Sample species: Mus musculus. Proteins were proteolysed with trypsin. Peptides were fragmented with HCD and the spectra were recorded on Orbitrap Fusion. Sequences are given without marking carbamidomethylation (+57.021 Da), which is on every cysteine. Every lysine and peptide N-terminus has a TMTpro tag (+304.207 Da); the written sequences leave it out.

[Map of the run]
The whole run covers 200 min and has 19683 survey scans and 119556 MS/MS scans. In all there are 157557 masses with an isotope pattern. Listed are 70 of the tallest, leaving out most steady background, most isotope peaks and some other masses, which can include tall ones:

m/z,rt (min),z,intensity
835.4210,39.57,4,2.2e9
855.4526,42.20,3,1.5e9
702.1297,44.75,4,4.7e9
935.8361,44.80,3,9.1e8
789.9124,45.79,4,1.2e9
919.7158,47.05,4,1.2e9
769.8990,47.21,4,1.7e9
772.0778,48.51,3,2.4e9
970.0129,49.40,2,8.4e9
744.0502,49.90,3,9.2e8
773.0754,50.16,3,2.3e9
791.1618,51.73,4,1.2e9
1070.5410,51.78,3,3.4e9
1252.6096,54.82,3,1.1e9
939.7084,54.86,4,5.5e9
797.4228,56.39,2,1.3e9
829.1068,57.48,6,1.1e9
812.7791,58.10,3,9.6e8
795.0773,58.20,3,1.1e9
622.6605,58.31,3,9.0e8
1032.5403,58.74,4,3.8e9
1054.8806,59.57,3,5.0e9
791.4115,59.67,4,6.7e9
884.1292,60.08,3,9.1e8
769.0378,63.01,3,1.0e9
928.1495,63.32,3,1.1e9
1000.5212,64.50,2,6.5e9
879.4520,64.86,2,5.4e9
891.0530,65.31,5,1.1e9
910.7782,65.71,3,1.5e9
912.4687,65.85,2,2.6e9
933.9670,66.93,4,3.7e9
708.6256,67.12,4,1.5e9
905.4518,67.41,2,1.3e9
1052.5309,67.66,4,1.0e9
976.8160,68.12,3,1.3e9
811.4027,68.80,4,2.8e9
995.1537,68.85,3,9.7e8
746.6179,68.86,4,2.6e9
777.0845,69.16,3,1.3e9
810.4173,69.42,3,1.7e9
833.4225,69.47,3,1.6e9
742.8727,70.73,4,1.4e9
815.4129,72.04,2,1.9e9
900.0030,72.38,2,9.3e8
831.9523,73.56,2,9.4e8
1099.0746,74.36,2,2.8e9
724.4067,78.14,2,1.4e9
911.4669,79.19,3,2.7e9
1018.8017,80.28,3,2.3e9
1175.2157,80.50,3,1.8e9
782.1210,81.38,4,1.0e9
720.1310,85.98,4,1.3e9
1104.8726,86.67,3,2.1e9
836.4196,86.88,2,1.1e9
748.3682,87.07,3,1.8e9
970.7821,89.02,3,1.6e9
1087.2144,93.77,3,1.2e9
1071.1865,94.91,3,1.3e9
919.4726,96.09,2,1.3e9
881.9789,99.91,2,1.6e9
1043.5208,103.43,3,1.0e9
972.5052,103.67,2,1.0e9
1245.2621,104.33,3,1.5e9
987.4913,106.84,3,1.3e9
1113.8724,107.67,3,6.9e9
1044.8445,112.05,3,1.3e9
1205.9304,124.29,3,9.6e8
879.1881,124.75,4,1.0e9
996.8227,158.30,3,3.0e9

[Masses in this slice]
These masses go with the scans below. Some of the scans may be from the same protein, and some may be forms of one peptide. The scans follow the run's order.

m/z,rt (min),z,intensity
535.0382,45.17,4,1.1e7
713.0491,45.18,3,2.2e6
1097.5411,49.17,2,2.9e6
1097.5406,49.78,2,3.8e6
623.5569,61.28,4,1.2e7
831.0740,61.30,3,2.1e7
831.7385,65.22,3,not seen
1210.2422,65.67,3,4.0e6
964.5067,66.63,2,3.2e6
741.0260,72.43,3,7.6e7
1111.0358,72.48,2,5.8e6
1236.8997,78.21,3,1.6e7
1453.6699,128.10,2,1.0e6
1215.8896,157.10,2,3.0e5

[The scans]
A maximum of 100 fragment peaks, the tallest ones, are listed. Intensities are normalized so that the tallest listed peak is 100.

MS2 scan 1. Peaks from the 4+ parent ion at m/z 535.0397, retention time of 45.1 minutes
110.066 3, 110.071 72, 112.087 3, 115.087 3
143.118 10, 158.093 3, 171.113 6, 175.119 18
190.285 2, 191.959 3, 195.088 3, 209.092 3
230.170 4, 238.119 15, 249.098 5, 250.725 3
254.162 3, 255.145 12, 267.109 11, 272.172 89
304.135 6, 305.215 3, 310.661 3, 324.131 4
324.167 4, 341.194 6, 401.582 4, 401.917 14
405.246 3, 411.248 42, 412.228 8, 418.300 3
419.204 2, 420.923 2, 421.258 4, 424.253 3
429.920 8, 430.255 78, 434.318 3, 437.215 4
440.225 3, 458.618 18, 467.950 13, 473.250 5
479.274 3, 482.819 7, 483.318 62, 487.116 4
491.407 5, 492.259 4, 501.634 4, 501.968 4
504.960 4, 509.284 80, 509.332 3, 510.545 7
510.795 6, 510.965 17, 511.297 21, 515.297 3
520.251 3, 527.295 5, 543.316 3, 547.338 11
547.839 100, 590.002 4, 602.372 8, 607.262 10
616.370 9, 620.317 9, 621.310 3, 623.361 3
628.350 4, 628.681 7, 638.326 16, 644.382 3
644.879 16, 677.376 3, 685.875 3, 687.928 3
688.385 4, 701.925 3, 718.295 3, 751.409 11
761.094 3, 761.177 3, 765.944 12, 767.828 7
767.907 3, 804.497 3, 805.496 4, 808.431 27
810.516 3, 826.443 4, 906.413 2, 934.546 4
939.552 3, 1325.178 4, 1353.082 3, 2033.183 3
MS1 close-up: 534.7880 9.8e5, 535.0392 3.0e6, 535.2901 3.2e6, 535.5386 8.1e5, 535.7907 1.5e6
Interpreted peaks:
175.119 y1 +R
272.172 y2 +P
607.262 y5 +PAS(+79.97)
304.135 y5++
906.413 y8 +GLE
418.300 b1 +L
483.318 b3++ +KD
547.839 b4++ +E
616.370 b5++ +H
411.248 b5+++
644.879 b6++ +G
430.255 b6+++
467.950 b7+++ +L
765.944 b8++ +E
510.965 b8+++
543.316 b9+++ +P
158.093 y1-NH3
254.162 y2-H2O
255.145 y2-NH3
341.194 y3-H3PO4
412.228 y4-H3PO4
509.284 y5-H3PO4
638.326 y6-H3PO4
718.295 y6-H2O
751.409 y7-H3PO4
808.431 y8-H3PO4
473.250 y9-H3PO4++
510.545 p-H3PO4++++
143.118 internal GL-CO
171.113 internal GL
195.088 internal HG
249.098 internal EH-H2O
267.109 internal EH
324.131 internal EHG
437.215 internal EHGL
677.376 internal KDE
110.071 immonium H
112.087 immonium R-NH3
305.215 cleaved tag
510.795 p-H3PO4++++ isotope
511.297 b8+++ isotope
Best match: LKDEHGLEPAS(+79.97)PR
Match confidence: high
Source protein: Chromodomain-helicase-DNA-binding protein 2 (Chd2, E9PZM4)

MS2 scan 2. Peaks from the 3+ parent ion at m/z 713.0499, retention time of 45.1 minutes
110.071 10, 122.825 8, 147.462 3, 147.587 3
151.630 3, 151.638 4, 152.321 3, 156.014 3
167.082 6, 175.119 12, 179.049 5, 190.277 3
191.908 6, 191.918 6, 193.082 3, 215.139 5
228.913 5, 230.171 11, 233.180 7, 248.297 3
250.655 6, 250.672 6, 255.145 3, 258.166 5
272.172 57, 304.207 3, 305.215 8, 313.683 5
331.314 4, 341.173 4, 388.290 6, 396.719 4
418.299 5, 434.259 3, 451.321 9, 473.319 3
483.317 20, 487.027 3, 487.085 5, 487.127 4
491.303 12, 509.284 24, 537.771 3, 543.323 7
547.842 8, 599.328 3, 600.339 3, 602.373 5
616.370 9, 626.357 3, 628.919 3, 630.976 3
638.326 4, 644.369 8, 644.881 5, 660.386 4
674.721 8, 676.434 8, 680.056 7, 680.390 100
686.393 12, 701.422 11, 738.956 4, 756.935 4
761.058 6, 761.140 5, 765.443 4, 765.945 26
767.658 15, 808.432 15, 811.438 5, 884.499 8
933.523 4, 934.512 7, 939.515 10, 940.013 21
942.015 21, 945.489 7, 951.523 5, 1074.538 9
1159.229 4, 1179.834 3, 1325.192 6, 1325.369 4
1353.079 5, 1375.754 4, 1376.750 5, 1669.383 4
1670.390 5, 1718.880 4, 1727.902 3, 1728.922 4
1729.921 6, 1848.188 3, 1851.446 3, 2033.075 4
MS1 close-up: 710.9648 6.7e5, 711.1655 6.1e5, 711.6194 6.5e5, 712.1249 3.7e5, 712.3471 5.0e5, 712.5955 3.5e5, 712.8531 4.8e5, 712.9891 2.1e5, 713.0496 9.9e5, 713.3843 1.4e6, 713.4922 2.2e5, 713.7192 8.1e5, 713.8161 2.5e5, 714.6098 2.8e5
The same neutral mass as scan 1, at another charge and at about the same time. The peaks in common include scan 1's b1, b3++, b4++, b5++, b6++, b8++, y1 and y2.
Interpreted peaks:
175.119 y1 +R
272.172 y2 +P
418.299 b1 +L
483.317 b3++ +KD
547.842 b4++ +E
616.370 b5++ +H
644.881 b6++ +G
701.422 b7++ +L
765.945 b8++ +E
255.145 y2-NH3
509.284 y5-H3PO4
638.326 y6-H3PO4
808.432 y8-H3PO4
945.489 y9-H3PO4
1074.538 y10-H3PO4
537.771 y10-H3PO4++
811.438 y12-H3PO4++
756.935 b8-H2O++
884.499 b11-H3PO4++
680.390 p-H3PO4+++
110.071 immonium H
305.215 cleaved tag
Best match: LKDEHGLEPAS(+79.97)PR
Match confidence: high
Source protein: Chromodomain-helicase-DNA-binding protein 2 (Chd2, E9PZM4)

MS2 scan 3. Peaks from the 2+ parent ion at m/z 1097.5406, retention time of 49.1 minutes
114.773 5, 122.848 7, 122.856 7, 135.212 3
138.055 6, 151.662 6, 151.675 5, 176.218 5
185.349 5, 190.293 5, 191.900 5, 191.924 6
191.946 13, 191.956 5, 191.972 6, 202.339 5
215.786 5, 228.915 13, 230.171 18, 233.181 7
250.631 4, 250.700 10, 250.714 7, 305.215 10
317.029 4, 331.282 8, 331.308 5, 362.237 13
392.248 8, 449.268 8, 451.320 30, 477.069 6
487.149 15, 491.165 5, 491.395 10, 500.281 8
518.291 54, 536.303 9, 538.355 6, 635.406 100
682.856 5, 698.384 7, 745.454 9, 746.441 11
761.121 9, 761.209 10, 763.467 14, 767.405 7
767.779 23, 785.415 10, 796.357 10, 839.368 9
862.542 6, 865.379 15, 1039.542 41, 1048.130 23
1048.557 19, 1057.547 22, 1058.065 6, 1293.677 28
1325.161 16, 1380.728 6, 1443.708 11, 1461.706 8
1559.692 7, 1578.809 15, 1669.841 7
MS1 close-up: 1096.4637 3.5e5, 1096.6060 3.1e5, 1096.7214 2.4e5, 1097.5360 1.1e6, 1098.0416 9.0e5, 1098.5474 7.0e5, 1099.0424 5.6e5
Interpreted peaks:
451.320 y1 +K
538.355 y2 +S
635.406 y3 +P
763.467 y4 +Q
862.542 y5 +V
1293.677 y9
1380.728 y10 +S
1578.809 y12 +PT
362.237 b1 +G
449.268 b2 +S
1559.692 b12
745.454 y4-H2O
746.441 y4-NH3
518.291 b3-H3PO4
796.357 b5-H2O
1461.706 b12-H3PO4
1048.557 p-H3PO4++
305.215 cleaved tag
Best match: GSS(+79.97)PTSPCSSVQPSK
Match confidence: fairly high
Alternatives: GSSPT(+79.97)SPCSSVQPSK (very low)
Source protein: Double-stranded RNA-binding protein Staufen homolog 2 (Stau2, Q8CJ67)

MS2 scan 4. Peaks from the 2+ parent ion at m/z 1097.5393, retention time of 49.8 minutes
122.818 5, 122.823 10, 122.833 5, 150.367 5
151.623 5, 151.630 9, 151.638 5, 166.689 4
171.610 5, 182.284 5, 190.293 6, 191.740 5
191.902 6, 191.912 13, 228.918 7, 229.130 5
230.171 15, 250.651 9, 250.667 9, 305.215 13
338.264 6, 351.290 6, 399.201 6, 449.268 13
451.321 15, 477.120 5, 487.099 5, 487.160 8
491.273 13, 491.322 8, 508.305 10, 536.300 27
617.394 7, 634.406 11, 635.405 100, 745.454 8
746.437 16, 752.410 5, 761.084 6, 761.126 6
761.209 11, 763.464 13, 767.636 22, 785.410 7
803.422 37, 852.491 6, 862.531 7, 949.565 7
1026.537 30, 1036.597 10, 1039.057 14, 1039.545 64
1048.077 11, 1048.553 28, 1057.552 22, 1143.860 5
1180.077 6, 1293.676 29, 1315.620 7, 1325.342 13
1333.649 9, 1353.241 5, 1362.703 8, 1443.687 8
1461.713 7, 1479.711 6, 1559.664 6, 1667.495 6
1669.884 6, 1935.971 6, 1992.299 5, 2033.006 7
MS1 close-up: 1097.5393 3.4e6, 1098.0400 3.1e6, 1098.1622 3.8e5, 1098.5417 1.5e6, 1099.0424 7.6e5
Same precursor as scan 3. A modification may sit on another residue here, which would move the fragments between the two sites. The peaks in common include that scan's b2, b12, y1, y3, y4, y5 and y9.
Interpreted peaks:
451.321 y1 +K
635.405 y3 +PS
763.464 y4 +Q
862.531 y5 +V
949.565 y6 +S
1036.597 y7 +S
1293.676 y9 +PC
449.268 b2 +GS
536.300 b3 +S
1559.664 b12
617.394 y3-H2O
745.454 y4-H2O
746.437 y4-NH3
1362.703 y10-H3PO4
803.422 b6-H3PO4
1333.649 b11-H3PO4
508.305 a3
1048.553 p-H3PO4++
305.215 cleaved tag
Best match: GSSPTS(+79.97)PCSSVQPSK
Match confidence: fairly high
Alternatives: GSSPT(+79.97)SPCSSVQPSK (very low)
Source protein: Double-stranded RNA-binding protein Staufen homolog 2 (Stau2, Q8CJ67)

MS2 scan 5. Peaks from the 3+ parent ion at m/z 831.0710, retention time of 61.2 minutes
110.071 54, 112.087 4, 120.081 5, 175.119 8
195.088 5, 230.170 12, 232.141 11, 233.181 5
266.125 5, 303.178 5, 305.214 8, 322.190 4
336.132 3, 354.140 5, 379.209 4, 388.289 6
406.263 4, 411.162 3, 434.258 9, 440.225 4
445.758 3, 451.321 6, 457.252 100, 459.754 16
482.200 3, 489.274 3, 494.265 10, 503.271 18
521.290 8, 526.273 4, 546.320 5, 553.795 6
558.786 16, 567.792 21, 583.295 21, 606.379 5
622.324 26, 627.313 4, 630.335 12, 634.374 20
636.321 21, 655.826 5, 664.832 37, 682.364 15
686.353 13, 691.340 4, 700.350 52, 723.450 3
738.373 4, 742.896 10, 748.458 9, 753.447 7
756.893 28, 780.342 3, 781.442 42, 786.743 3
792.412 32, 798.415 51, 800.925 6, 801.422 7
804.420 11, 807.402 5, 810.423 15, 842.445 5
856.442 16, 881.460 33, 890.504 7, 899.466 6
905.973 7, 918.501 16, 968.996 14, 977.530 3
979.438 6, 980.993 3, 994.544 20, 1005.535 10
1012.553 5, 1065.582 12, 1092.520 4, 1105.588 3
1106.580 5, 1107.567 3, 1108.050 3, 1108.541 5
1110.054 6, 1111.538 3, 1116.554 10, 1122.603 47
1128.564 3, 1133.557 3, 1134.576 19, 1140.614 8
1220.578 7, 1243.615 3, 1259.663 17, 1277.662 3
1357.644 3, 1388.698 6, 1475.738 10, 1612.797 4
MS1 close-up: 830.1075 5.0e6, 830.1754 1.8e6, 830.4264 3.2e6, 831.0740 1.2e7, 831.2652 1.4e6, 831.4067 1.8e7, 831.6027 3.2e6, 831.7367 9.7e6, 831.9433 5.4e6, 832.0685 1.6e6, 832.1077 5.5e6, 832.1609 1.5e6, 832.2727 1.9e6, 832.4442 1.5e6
Interpreted peaks:
175.119 y1 +R
232.141 y2 +G
303.178 y3 +A
457.252 y5 +PG
780.342 y8 +VGS(+79.97)
979.438 y10 +AQ
1092.520 y11 +L
1220.578 y13 +GA
1357.644 y14 +H
434.258 b1 +E
521.290 b2 +S
634.374 b3 +L
781.442 b4 +F
918.501 b5 +H
459.754 b5++
1005.535 b6 +S
503.271 b6++
1134.576 b7 +E
567.792 b7++
636.321 b8++ +H
664.832 b9++ +G
700.350 b10++ +A
756.893 b11++ +L
792.412 b12++ +A
856.442 b13++ +Q
905.973 b14++ +V
440.225 y5-NH3
526.273 y6-H3PO4
583.295 y7-H3PO4
682.364 y8-H3PO4
810.423 y9-H3PO4
881.460 y10-H3PO4
994.544 y11-H3PO4
1065.582 y12-H3PO4
1122.603 y13-H3PO4
1259.663 y14-H3PO4
630.335 y14-H3PO4++
1388.698 y15-H3PO4
1475.738 y16-H3PO4
738.373 y16-H3PO4++
1612.797 y17-H3PO4
494.265 b6-H2O++
558.786 b7-H2O++
627.313 b8-H2O++
655.826 b9-H2O++
691.340 b10-H2O++
968.996 b16-H3PO4++
1110.054 b20-H3PO4++
406.263 a1
606.379 a3
753.447 a4
890.504 a5
1106.580 a7
798.415 p-H3PO4+++
195.088 internal HG
266.125 internal HGA
336.132 internal HSE-H2O
354.140 internal HSE
379.209 internal HGAL
411.162 internal SEHG
110.071 immonium H
112.087 immonium R-NH3
120.081 immonium F
305.214 cleaved tag
Best match: ESLFHSEHGALAQVGS(+79.97)PGAGR
Match confidence: high
Source protein: C2 calcium-dependent domain-containing protein 4C (C2cd4c, Q5HZI2)

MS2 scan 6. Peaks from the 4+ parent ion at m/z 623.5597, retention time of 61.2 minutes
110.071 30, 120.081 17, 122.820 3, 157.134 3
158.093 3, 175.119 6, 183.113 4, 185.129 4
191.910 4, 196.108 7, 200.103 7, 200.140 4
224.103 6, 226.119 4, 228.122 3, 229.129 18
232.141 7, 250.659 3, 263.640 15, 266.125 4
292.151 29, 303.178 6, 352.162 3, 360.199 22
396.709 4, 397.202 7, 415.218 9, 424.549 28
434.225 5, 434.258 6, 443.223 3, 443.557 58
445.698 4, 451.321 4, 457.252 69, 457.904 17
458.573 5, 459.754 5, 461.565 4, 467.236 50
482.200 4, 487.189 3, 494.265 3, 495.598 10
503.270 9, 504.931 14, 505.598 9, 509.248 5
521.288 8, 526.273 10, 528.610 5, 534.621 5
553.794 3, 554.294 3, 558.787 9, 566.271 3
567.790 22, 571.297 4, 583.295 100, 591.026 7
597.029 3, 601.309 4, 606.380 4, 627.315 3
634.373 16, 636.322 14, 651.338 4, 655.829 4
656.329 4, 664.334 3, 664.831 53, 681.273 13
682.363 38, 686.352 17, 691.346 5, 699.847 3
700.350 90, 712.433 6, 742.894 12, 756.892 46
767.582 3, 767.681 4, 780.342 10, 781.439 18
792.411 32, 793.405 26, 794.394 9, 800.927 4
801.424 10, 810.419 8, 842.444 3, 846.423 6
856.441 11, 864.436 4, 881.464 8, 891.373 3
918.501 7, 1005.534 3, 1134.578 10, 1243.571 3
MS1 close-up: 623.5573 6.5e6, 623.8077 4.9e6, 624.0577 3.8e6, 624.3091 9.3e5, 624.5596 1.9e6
The same neutral mass as scan 5, in a different charge state and at about the same time. The peaks in common include scan 5's b11++, b12++, b13++, y1, y2, y3, y5 and y8.
Interpreted peaks:
175.119 y1 +R
232.141 y2 +G
303.178 y3 +A
360.199 y4 +G
457.252 y5 +P
229.129 y5++
681.273 y7 +GS(+79.97)
780.342 y8 +V
434.258 b1 +E
521.288 b2 +S
634.373 b3 +L
781.439 b4 +F
918.501 b5 +H
459.754 b5++
1005.534 b6 +S
503.270 b6++
1134.578 b7 +E
567.790 b7++
636.322 b8++ +H
424.549 b8+++
664.831 b9++ +G
443.557 b9+++
700.350 b10++ +A
467.236 b10+++
756.892 b11++ +L
504.931 b11+++
792.411 b12++ +A
528.610 b12+++
856.441 b13++ +Q
571.297 b13+++
158.093 y1-NH3
526.273 y6-H3PO4
263.640 y6-H3PO4++
583.295 y7-H3PO4
292.151 y7-H3PO4++
682.363 y8-H3PO4
810.419 y9-H3PO4
891.373 y9-NH3
445.698 y9-H2O++
881.464 y10-H3PO4
494.265 b6-H2O++
558.787 b7-H2O++
627.315 b8-H2O++
655.829 b9-H2O++
691.346 b10-H2O++
606.380 a3
157.134 internal AL-CO
185.129 internal AL
200.103 internal AQ
226.119 internal PGA
266.125 internal HGA
110.071 immonium H
120.081 immonium F
656.329 b9-H2O++ isotope
Best match: ESLFHSEHGALAQVGS(+79.97)PGAGR
Match confidence: high
Source protein: C2 calcium-dependent domain-containing protein 4C (C2cd4c, Q5HZI2)

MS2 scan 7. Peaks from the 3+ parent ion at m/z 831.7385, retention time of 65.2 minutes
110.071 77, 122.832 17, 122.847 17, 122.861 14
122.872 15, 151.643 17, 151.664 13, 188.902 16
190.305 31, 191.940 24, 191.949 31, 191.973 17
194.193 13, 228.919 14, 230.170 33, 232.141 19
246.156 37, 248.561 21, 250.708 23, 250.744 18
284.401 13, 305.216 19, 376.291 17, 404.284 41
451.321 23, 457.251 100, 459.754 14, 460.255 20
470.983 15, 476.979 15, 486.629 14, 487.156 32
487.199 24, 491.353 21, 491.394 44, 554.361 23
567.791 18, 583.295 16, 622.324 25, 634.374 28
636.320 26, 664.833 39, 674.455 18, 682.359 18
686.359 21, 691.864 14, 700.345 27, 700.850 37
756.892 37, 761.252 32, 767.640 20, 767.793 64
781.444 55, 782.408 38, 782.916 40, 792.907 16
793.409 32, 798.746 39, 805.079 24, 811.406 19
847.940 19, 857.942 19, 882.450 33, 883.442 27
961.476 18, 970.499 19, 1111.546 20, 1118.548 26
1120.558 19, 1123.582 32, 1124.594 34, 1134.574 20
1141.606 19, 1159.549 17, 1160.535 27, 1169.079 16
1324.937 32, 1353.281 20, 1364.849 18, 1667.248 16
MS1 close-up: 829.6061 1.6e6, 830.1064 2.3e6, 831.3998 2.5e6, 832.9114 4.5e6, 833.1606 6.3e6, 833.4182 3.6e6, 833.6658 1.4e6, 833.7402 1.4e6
Interpreted peaks:
232.141 y2 +GR
457.251 y5 +PGA
634.374 b3 +ESL
781.444 b4 +F
459.754 b5++ +H
1134.574 b7 +SE
567.791 b7++
636.320 b8++ +H
664.833 b9++ +G
700.345 b10++ +A
756.892 b11++ +L
1159.549 b20++
583.295 y7-H3PO4
682.359 y8-H3PO4
811.406 y9-H3PO4
882.450 y10-H3PO4
1123.582 y13-H3PO4
798.746 p-H3PO4+++
110.071 immonium H
305.216 cleaved tag
460.255 b5++ isotope
700.850 b10++ isotope
1124.594 y13-H3PO4 isotope
Best match: ESLFHSEHGALAQ(+0.98)VGS(+79.97)PGAGR isolated at M+1
Match confidence: fairly high
Source protein: C2 calcium-dependent domain-containing protein 4C (C2cd4c, Q5HZI2)

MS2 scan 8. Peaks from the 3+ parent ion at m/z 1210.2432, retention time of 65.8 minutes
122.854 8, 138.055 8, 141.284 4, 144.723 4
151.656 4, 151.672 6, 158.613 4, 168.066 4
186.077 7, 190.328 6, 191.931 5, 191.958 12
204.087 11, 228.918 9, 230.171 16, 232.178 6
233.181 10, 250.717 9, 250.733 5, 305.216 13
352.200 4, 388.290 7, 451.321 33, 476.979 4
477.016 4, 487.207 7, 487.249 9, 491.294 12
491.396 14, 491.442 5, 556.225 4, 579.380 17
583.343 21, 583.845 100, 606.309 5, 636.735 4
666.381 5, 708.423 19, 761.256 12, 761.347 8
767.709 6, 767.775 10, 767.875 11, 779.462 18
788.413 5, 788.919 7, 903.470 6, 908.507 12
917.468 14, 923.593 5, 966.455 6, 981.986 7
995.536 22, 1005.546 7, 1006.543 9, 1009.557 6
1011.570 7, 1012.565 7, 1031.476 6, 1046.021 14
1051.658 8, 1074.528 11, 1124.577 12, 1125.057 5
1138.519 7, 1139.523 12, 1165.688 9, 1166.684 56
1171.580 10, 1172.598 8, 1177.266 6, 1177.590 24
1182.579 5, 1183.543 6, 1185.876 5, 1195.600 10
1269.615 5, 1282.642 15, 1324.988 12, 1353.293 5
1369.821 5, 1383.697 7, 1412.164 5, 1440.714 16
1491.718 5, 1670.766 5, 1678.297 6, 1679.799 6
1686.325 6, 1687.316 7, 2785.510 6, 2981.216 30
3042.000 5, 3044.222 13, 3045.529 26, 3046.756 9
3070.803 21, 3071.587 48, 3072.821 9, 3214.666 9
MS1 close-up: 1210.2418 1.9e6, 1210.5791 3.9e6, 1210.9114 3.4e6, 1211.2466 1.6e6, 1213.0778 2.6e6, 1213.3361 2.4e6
Interpreted peaks:
451.321 y1 +K
579.380 y2 +Q
708.423 y3 +E
779.462 y4 +A
908.507 y5 +E
995.536 y6 +S
1124.577 y7 +E
1282.642 y9 +SA
1383.697 y10 +T
1440.714 y11 +G
491.294 b1 +W
923.593 b2 +K
1051.658 b3 +Q
1166.684 b4 +D
583.845 b4++
966.455 b10++
1679.799 y13-H2O
788.919 b8-H3PO4++
917.468 b10-H3PO4++
981.986 b11-H3PO4++
1046.021 b12-H3PO4++
1074.528 b13-H3PO4++
1125.057 b14-H3PO4++
1412.164 b20-H3PO4++
1177.590 p-H3PO4+++
305.216 cleaved tag
Best match: WKQDPS(+79.97)EDEQEQGTSAESEAEQK
Match confidence: high
Source protein: Chromodomain-helicase-DNA-binding protein 2 (Chd2, E9PZM4)

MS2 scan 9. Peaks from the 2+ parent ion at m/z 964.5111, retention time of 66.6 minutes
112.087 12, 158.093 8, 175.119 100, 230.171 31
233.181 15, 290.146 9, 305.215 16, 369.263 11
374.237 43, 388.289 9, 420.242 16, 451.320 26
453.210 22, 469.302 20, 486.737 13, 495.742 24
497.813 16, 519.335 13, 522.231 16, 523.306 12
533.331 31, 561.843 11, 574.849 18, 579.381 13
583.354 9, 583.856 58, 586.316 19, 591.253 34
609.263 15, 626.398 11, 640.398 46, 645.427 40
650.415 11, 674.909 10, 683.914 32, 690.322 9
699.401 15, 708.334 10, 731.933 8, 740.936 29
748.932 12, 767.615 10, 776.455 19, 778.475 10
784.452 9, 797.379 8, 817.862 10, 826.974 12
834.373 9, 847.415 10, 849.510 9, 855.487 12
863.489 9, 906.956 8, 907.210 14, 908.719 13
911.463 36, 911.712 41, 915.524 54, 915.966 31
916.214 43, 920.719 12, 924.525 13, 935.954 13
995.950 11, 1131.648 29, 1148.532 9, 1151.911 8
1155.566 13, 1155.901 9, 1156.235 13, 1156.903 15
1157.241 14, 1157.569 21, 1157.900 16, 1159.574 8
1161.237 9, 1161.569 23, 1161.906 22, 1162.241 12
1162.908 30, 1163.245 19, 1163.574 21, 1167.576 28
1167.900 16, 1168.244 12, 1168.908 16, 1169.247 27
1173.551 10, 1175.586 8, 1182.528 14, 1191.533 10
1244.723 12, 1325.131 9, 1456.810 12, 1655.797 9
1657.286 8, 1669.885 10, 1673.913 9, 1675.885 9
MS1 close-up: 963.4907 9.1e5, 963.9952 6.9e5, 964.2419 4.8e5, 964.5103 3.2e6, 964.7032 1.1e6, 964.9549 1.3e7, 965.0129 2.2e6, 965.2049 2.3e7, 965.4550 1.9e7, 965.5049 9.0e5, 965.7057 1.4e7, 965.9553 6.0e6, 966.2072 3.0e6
Interpreted peaks:
451.320 y1 +K
579.381 y2 +Q
650.415 y3 +A
778.475 y4 +Q
849.510 y5 +A
1131.648 y8 +PNA
1244.723 y9 +L
1456.810 y11 +PD
797.379 b4
586.316 b3-H3PO4
699.401 b4-H3PO4
915.524 p-H3PO4++
305.215 cleaved tag
Best match: S(+79.97)PDLPNAAQAQK
Match confidence: fairly high
Source protein: SWI/SNF-related matrix-associated actin-dependent regulator of chromatin subfamily A member 5 (Smarca5, Q91ZW3)

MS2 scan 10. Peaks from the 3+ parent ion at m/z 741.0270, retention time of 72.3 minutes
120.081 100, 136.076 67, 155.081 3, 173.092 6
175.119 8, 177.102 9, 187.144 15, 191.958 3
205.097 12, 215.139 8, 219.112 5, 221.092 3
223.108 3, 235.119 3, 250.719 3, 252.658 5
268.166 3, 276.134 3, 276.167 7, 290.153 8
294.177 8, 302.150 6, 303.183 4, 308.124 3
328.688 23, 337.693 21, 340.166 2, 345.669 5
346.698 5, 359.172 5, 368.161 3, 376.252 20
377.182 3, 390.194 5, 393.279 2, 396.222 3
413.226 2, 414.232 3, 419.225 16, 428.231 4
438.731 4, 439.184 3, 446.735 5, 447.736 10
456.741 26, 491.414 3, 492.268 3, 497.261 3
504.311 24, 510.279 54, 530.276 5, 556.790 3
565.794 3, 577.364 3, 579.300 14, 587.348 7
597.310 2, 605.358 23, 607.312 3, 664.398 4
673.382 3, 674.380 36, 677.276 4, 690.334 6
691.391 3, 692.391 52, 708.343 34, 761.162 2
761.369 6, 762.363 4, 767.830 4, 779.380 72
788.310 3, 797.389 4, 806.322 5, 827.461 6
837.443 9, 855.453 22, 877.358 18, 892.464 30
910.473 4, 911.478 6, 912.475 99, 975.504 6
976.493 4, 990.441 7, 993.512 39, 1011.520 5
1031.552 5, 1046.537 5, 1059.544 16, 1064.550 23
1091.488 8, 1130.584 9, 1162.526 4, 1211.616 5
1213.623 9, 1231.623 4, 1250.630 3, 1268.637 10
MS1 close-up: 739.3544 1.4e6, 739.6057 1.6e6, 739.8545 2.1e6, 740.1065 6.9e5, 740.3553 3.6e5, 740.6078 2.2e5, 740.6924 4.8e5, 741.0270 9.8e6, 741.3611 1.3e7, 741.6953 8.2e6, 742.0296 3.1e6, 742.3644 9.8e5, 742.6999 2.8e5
Interpreted peaks:
175.119 y1 +R
276.167 y2 +T
413.226 y3 +H
510.279 y4 +P
677.276 y5 +S(+79.97)
806.322 y6 +E
877.358 y7 +A
439.184 y7++
990.441 y8 +L
1091.488 y9 +T
1162.526 y10 +A
376.252 b1 +A
504.311 b2 +Q
605.358 b3 +T
692.391 b4 +S
855.453 b5 +Y
912.475 b6 +G
1059.544 b7 +F
1130.584 b8 +A
1231.623 b9 +T
492.268 y4-H2O
579.300 y5-H3PO4
290.153 y5-H3PO4++
708.343 y6-H3PO4
788.310 y6-H2O
779.380 y7-H3PO4
390.194 y7-H3PO4++
892.464 y8-H3PO4
446.735 y8-H3PO4++
993.512 y9-H3PO4
497.261 y9-H3PO4++
1064.550 y10-H3PO4
1211.616 y11-H3PO4
1268.637 y12-H3PO4
587.348 b3-H2O
674.380 b4-H2O
837.443 b5-H2O
1213.623 b9-H2O
577.364 a3
664.398 a4
827.461 a5
1031.552 a7
155.081 internal AT-H2O
173.092 internal AT
177.102 internal GF-CO
187.144 internal TL-CO
205.097 internal GF
215.139 internal TL
219.112 internal FA
221.092 internal YG
235.119 internal PH
276.134 internal GFA
308.124 internal SYG
368.161 internal YGF
377.182 internal GFAT
120.081 immonium F
136.076 immonium Y
Best match: AQTSYGFATLAES(+79.97)PHTR
Match confidence: high
Source protein: C2 calcium-dependent domain-containing protein 4C (C2cd4c, Q5HZI2)

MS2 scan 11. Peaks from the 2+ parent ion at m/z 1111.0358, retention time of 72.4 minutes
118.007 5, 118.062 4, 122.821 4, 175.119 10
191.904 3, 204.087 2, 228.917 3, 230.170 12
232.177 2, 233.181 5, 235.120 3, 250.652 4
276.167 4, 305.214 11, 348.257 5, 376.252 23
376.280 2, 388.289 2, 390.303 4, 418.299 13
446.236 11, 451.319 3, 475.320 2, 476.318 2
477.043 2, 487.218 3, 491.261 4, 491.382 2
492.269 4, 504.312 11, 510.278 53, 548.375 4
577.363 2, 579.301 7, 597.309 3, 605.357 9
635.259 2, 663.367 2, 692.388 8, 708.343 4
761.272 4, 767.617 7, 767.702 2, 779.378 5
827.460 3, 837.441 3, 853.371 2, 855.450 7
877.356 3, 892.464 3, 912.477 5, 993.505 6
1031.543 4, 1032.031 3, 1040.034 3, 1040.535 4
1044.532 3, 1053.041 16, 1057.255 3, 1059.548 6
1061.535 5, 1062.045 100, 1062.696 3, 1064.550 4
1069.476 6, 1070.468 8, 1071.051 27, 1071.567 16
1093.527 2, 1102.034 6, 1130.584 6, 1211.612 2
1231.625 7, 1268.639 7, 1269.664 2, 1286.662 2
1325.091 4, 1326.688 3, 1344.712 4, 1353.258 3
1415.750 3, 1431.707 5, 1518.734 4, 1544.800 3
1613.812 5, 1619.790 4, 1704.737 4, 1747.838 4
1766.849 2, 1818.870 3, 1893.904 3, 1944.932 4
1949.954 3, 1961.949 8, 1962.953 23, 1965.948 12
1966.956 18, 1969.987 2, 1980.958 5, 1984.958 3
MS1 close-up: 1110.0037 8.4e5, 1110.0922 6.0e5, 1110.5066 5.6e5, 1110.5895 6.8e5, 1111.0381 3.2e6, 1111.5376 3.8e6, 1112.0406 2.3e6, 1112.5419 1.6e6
Same neutral mass as scan 10, at another charge and at about the same time. Shared peaks include that scan's b6, b7, b8, b9, y1, y2, y4 and y7.
Interpreted peaks:
175.119 y1 +R
276.167 y2 +T
510.278 y4 +PH
877.356 y7 +AES(+79.97)
376.252 b1 +A
504.312 b2 +Q
605.357 b3 +T
692.388 b4 +S
855.450 b5 +Y
912.477 b6 +G
1059.548 b7 +F
1130.584 b8 +A
1231.625 b9 +T
1344.712 b10 +L
1415.750 b11 +A
1544.800 b12 +E
492.269 y4-H2O
579.301 y5-H3PO4
708.343 y6-H3PO4
779.378 y7-H3PO4
892.464 y8-H3PO4
487.218 y8-NH3++
993.505 y9-H3PO4
1064.550 y10-H3PO4
1211.612 y11-H3PO4
1268.639 y12-H3PO4
1431.707 y13-H3PO4
1518.734 y14-H3PO4
1619.790 y15-H3PO4
1747.838 y16-H3PO4
837.441 b5-H2O
1326.688 b10-H2O
1613.812 b13-H3PO4
348.257 a1
476.318 a2
577.363 a3
827.460 a5
1031.543 a7
1062.045 p-H3PO4++
1102.034 p-H2O++
235.120 internal PH
305.214 cleaved tag
Best match: AQTSYGFATLAES(+79.97)PHTR
Match confidence: high
Source protein: C2 calcium-dependent domain-containing protein 4C (C2cd4c, Q5HZI2)

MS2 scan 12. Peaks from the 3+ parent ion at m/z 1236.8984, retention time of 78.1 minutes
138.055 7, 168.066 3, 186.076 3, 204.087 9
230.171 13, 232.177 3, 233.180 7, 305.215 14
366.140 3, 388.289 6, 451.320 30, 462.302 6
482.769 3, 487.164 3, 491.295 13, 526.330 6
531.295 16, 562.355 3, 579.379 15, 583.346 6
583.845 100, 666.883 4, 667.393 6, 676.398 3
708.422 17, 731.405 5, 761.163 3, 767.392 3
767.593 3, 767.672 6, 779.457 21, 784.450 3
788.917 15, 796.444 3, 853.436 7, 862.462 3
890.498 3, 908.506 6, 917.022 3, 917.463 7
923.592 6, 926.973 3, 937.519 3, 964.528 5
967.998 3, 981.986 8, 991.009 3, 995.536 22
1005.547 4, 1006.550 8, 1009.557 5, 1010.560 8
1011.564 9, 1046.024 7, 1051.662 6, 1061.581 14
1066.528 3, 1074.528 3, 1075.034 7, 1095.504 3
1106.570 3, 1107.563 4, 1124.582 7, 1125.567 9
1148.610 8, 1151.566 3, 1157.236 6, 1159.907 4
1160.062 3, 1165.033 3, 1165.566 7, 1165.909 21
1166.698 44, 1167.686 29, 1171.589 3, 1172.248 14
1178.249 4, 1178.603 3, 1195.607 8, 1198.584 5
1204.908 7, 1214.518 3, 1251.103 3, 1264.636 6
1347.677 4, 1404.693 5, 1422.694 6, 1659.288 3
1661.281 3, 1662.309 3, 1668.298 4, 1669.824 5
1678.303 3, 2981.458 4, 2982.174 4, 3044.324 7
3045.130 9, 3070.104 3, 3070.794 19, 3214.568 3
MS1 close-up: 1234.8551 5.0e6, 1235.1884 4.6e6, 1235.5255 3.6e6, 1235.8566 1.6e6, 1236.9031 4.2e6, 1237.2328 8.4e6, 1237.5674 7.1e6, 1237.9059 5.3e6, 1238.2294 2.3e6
Relative to scan 8, the neutral mass is about 79.97 Da heavier. Recurring here: that scan's b4++, y1, y2, y3, y4, y5, y6 and y7.
Interpreted peaks:
451.320 y1 +K
579.379 y2 +Q
708.422 y3 +E
779.457 y4 +A
908.506 y5 +E
995.536 y6 +S
1124.582 y7 +E
1195.607 y8 +A
491.295 b1 +W
923.592 b2 +K
462.302 b2++
1051.662 b3 +Q
526.330 b3++
1166.698 b4 +D
583.845 b4++
562.355 y2-NH3
890.498 y5-H2O
1106.570 y7-H2O
1107.563 y7-NH3
1178.603 y8-NH3
1264.636 y9-H3PO4
1422.694 y11-H3PO4
666.883 b6-H3PO4++
731.405 b7-H3PO4++
788.917 b8-H3PO4++
853.436 b9-H3PO4++
917.463 b10-H3PO4++
981.986 b11-H3PO4++
1046.024 b12-H3PO4++
1074.528 b13-H3PO4++
1165.033 b14-H2O++
676.398 internal KQD
305.215 cleaved tag
Best match: WKQDPS(+79.97)EDEQEQGTS(+79.97)AESEAEQK
Match confidence: medium
Alternatives: WKQDPS(+79.97)EDEQEQGT(+79.97)SAESEAEQK (very low)
Source protein: Chromodomain-helicase-DNA-binding protein 2 (Chd2, E9PZM4)

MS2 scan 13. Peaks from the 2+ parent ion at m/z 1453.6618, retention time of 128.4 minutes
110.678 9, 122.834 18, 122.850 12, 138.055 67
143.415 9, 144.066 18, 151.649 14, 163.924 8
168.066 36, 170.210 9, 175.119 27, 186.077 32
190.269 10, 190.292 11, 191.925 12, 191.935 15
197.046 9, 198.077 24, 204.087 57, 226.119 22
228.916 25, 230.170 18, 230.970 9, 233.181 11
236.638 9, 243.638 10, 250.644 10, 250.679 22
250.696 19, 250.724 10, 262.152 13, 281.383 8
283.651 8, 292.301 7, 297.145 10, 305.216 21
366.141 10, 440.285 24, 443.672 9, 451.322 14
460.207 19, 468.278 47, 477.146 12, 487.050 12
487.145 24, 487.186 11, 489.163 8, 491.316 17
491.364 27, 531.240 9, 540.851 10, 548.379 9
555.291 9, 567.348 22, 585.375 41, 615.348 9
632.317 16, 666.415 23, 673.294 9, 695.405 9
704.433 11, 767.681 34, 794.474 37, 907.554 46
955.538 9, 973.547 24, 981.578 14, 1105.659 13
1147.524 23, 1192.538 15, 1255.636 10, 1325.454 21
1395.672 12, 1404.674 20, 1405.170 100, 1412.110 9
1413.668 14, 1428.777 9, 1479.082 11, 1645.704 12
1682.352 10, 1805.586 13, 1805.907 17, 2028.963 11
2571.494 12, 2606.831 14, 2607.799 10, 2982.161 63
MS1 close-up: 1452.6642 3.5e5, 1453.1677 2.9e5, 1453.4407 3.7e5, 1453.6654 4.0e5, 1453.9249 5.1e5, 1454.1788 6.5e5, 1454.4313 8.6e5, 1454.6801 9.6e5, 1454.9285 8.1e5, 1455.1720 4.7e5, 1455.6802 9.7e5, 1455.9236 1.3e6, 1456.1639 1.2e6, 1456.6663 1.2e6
Interpreted peaks:
175.119 y1 +R
262.152 y2 +S
585.375 y5 +PLL
973.547 y9
468.278 b1 +Y
615.348 b2 +F
1147.524 b8
955.538 y9-H2O
440.285 a1
1404.674 p-H3PO4++
305.216 cleaved tag
Best match: YFSGGESDTGSSAESS(+79.97)PFGSPLLSR
Match confidence: low
Alternatives: YFSGGESDT(+79.97)GSSAESSPFGSPLLSR (very low); YFSGGESDTGS(+79.97)SAESSPFGSPLLSR (very low); YFSGGESDTGSSAES(+79.97)SPFGSPLLSR (very low)
Source protein: C2 calcium-dependent domain-containing protein 4C (C2cd4c, Q5HZI2), if the peptide is right

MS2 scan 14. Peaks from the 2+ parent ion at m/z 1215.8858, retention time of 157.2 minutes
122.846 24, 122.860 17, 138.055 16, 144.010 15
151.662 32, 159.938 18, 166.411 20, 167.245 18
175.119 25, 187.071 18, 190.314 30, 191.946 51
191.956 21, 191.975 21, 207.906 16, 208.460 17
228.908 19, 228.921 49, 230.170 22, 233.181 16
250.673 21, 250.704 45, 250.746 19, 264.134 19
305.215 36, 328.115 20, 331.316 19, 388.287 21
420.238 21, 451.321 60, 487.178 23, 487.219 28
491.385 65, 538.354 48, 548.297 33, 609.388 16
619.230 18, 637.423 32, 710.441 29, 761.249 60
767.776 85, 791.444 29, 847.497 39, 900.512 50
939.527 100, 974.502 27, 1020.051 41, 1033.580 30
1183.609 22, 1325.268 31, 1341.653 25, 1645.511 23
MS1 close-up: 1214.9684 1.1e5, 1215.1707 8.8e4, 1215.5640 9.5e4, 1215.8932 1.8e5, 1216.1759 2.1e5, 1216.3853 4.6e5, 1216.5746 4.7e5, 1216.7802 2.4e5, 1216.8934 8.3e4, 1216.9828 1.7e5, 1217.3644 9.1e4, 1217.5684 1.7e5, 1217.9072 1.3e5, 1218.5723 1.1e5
Interpreted peaks: none
Best match: no reliable match

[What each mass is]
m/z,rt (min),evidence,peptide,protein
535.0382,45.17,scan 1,LKDEHGLEPAS(+79.97)PR,Chd2
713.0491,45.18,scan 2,LKDEHGLEPAS(+79.97)PR,Chd2
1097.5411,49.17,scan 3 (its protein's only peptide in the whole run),GSS(+79.97)PTSPCSSVQPSK (site uncertain),Stau2 (rests on one peptide)
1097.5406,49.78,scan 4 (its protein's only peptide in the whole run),GSSPTS(+79.97)PCSSVQPSK (site uncertain),Stau2 (rests on one peptide)
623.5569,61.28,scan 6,ESLFHSEHGALAQVGS(+79.97)PGAGR,C2cd4c
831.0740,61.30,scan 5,ESLFHSEHGALAQVGS(+79.97)PGAGR,C2cd4c
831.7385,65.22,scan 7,ESLFHSEHGALAQ(+0.98)VGS(+79.97)PGAGR isolated at M+1,C2cd4c
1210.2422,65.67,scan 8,WKQDPS(+79.97)EDEQEQGTSAESEAEQK,Chd2
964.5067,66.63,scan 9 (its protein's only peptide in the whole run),S(+79.97)PDLPNAAQAQK,Smarca5 (rests on one peptide)
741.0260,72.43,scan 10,AQTSYGFATLAES(+79.97)PHTR,C2cd4c
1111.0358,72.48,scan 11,AQTSYGFATLAES(+79.97)PHTR,C2cd4c
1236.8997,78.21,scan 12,WKQDPS(+79.97)EDEQEQGTS(+79.97)AESEAEQK (site uncertain),Chd2
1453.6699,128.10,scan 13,YFSGGESDTGSSAESS(+79.97)PFGSPLLSR (only a guess),"C2cd4c, if the peptide is right"
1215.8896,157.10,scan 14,unassigned,-

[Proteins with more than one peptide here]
- Scans 1, 2, 8 and 12: 2 peptides of Chromodomain-helicase-DNA-binding protein 2 (Chd2, E9PZM4). These scans cover residues 151-173 and 1355-1367 of its 1827 residues.
- Scans 5, 6, 7, 10 and 11: 2 peptides of C2 calcium-dependent domain-containing protein 4C (C2cd4c, Q5HZI2). These scans cover residues 141-157 and 160-180 of its 419 residues. Scan 13 may belong here too.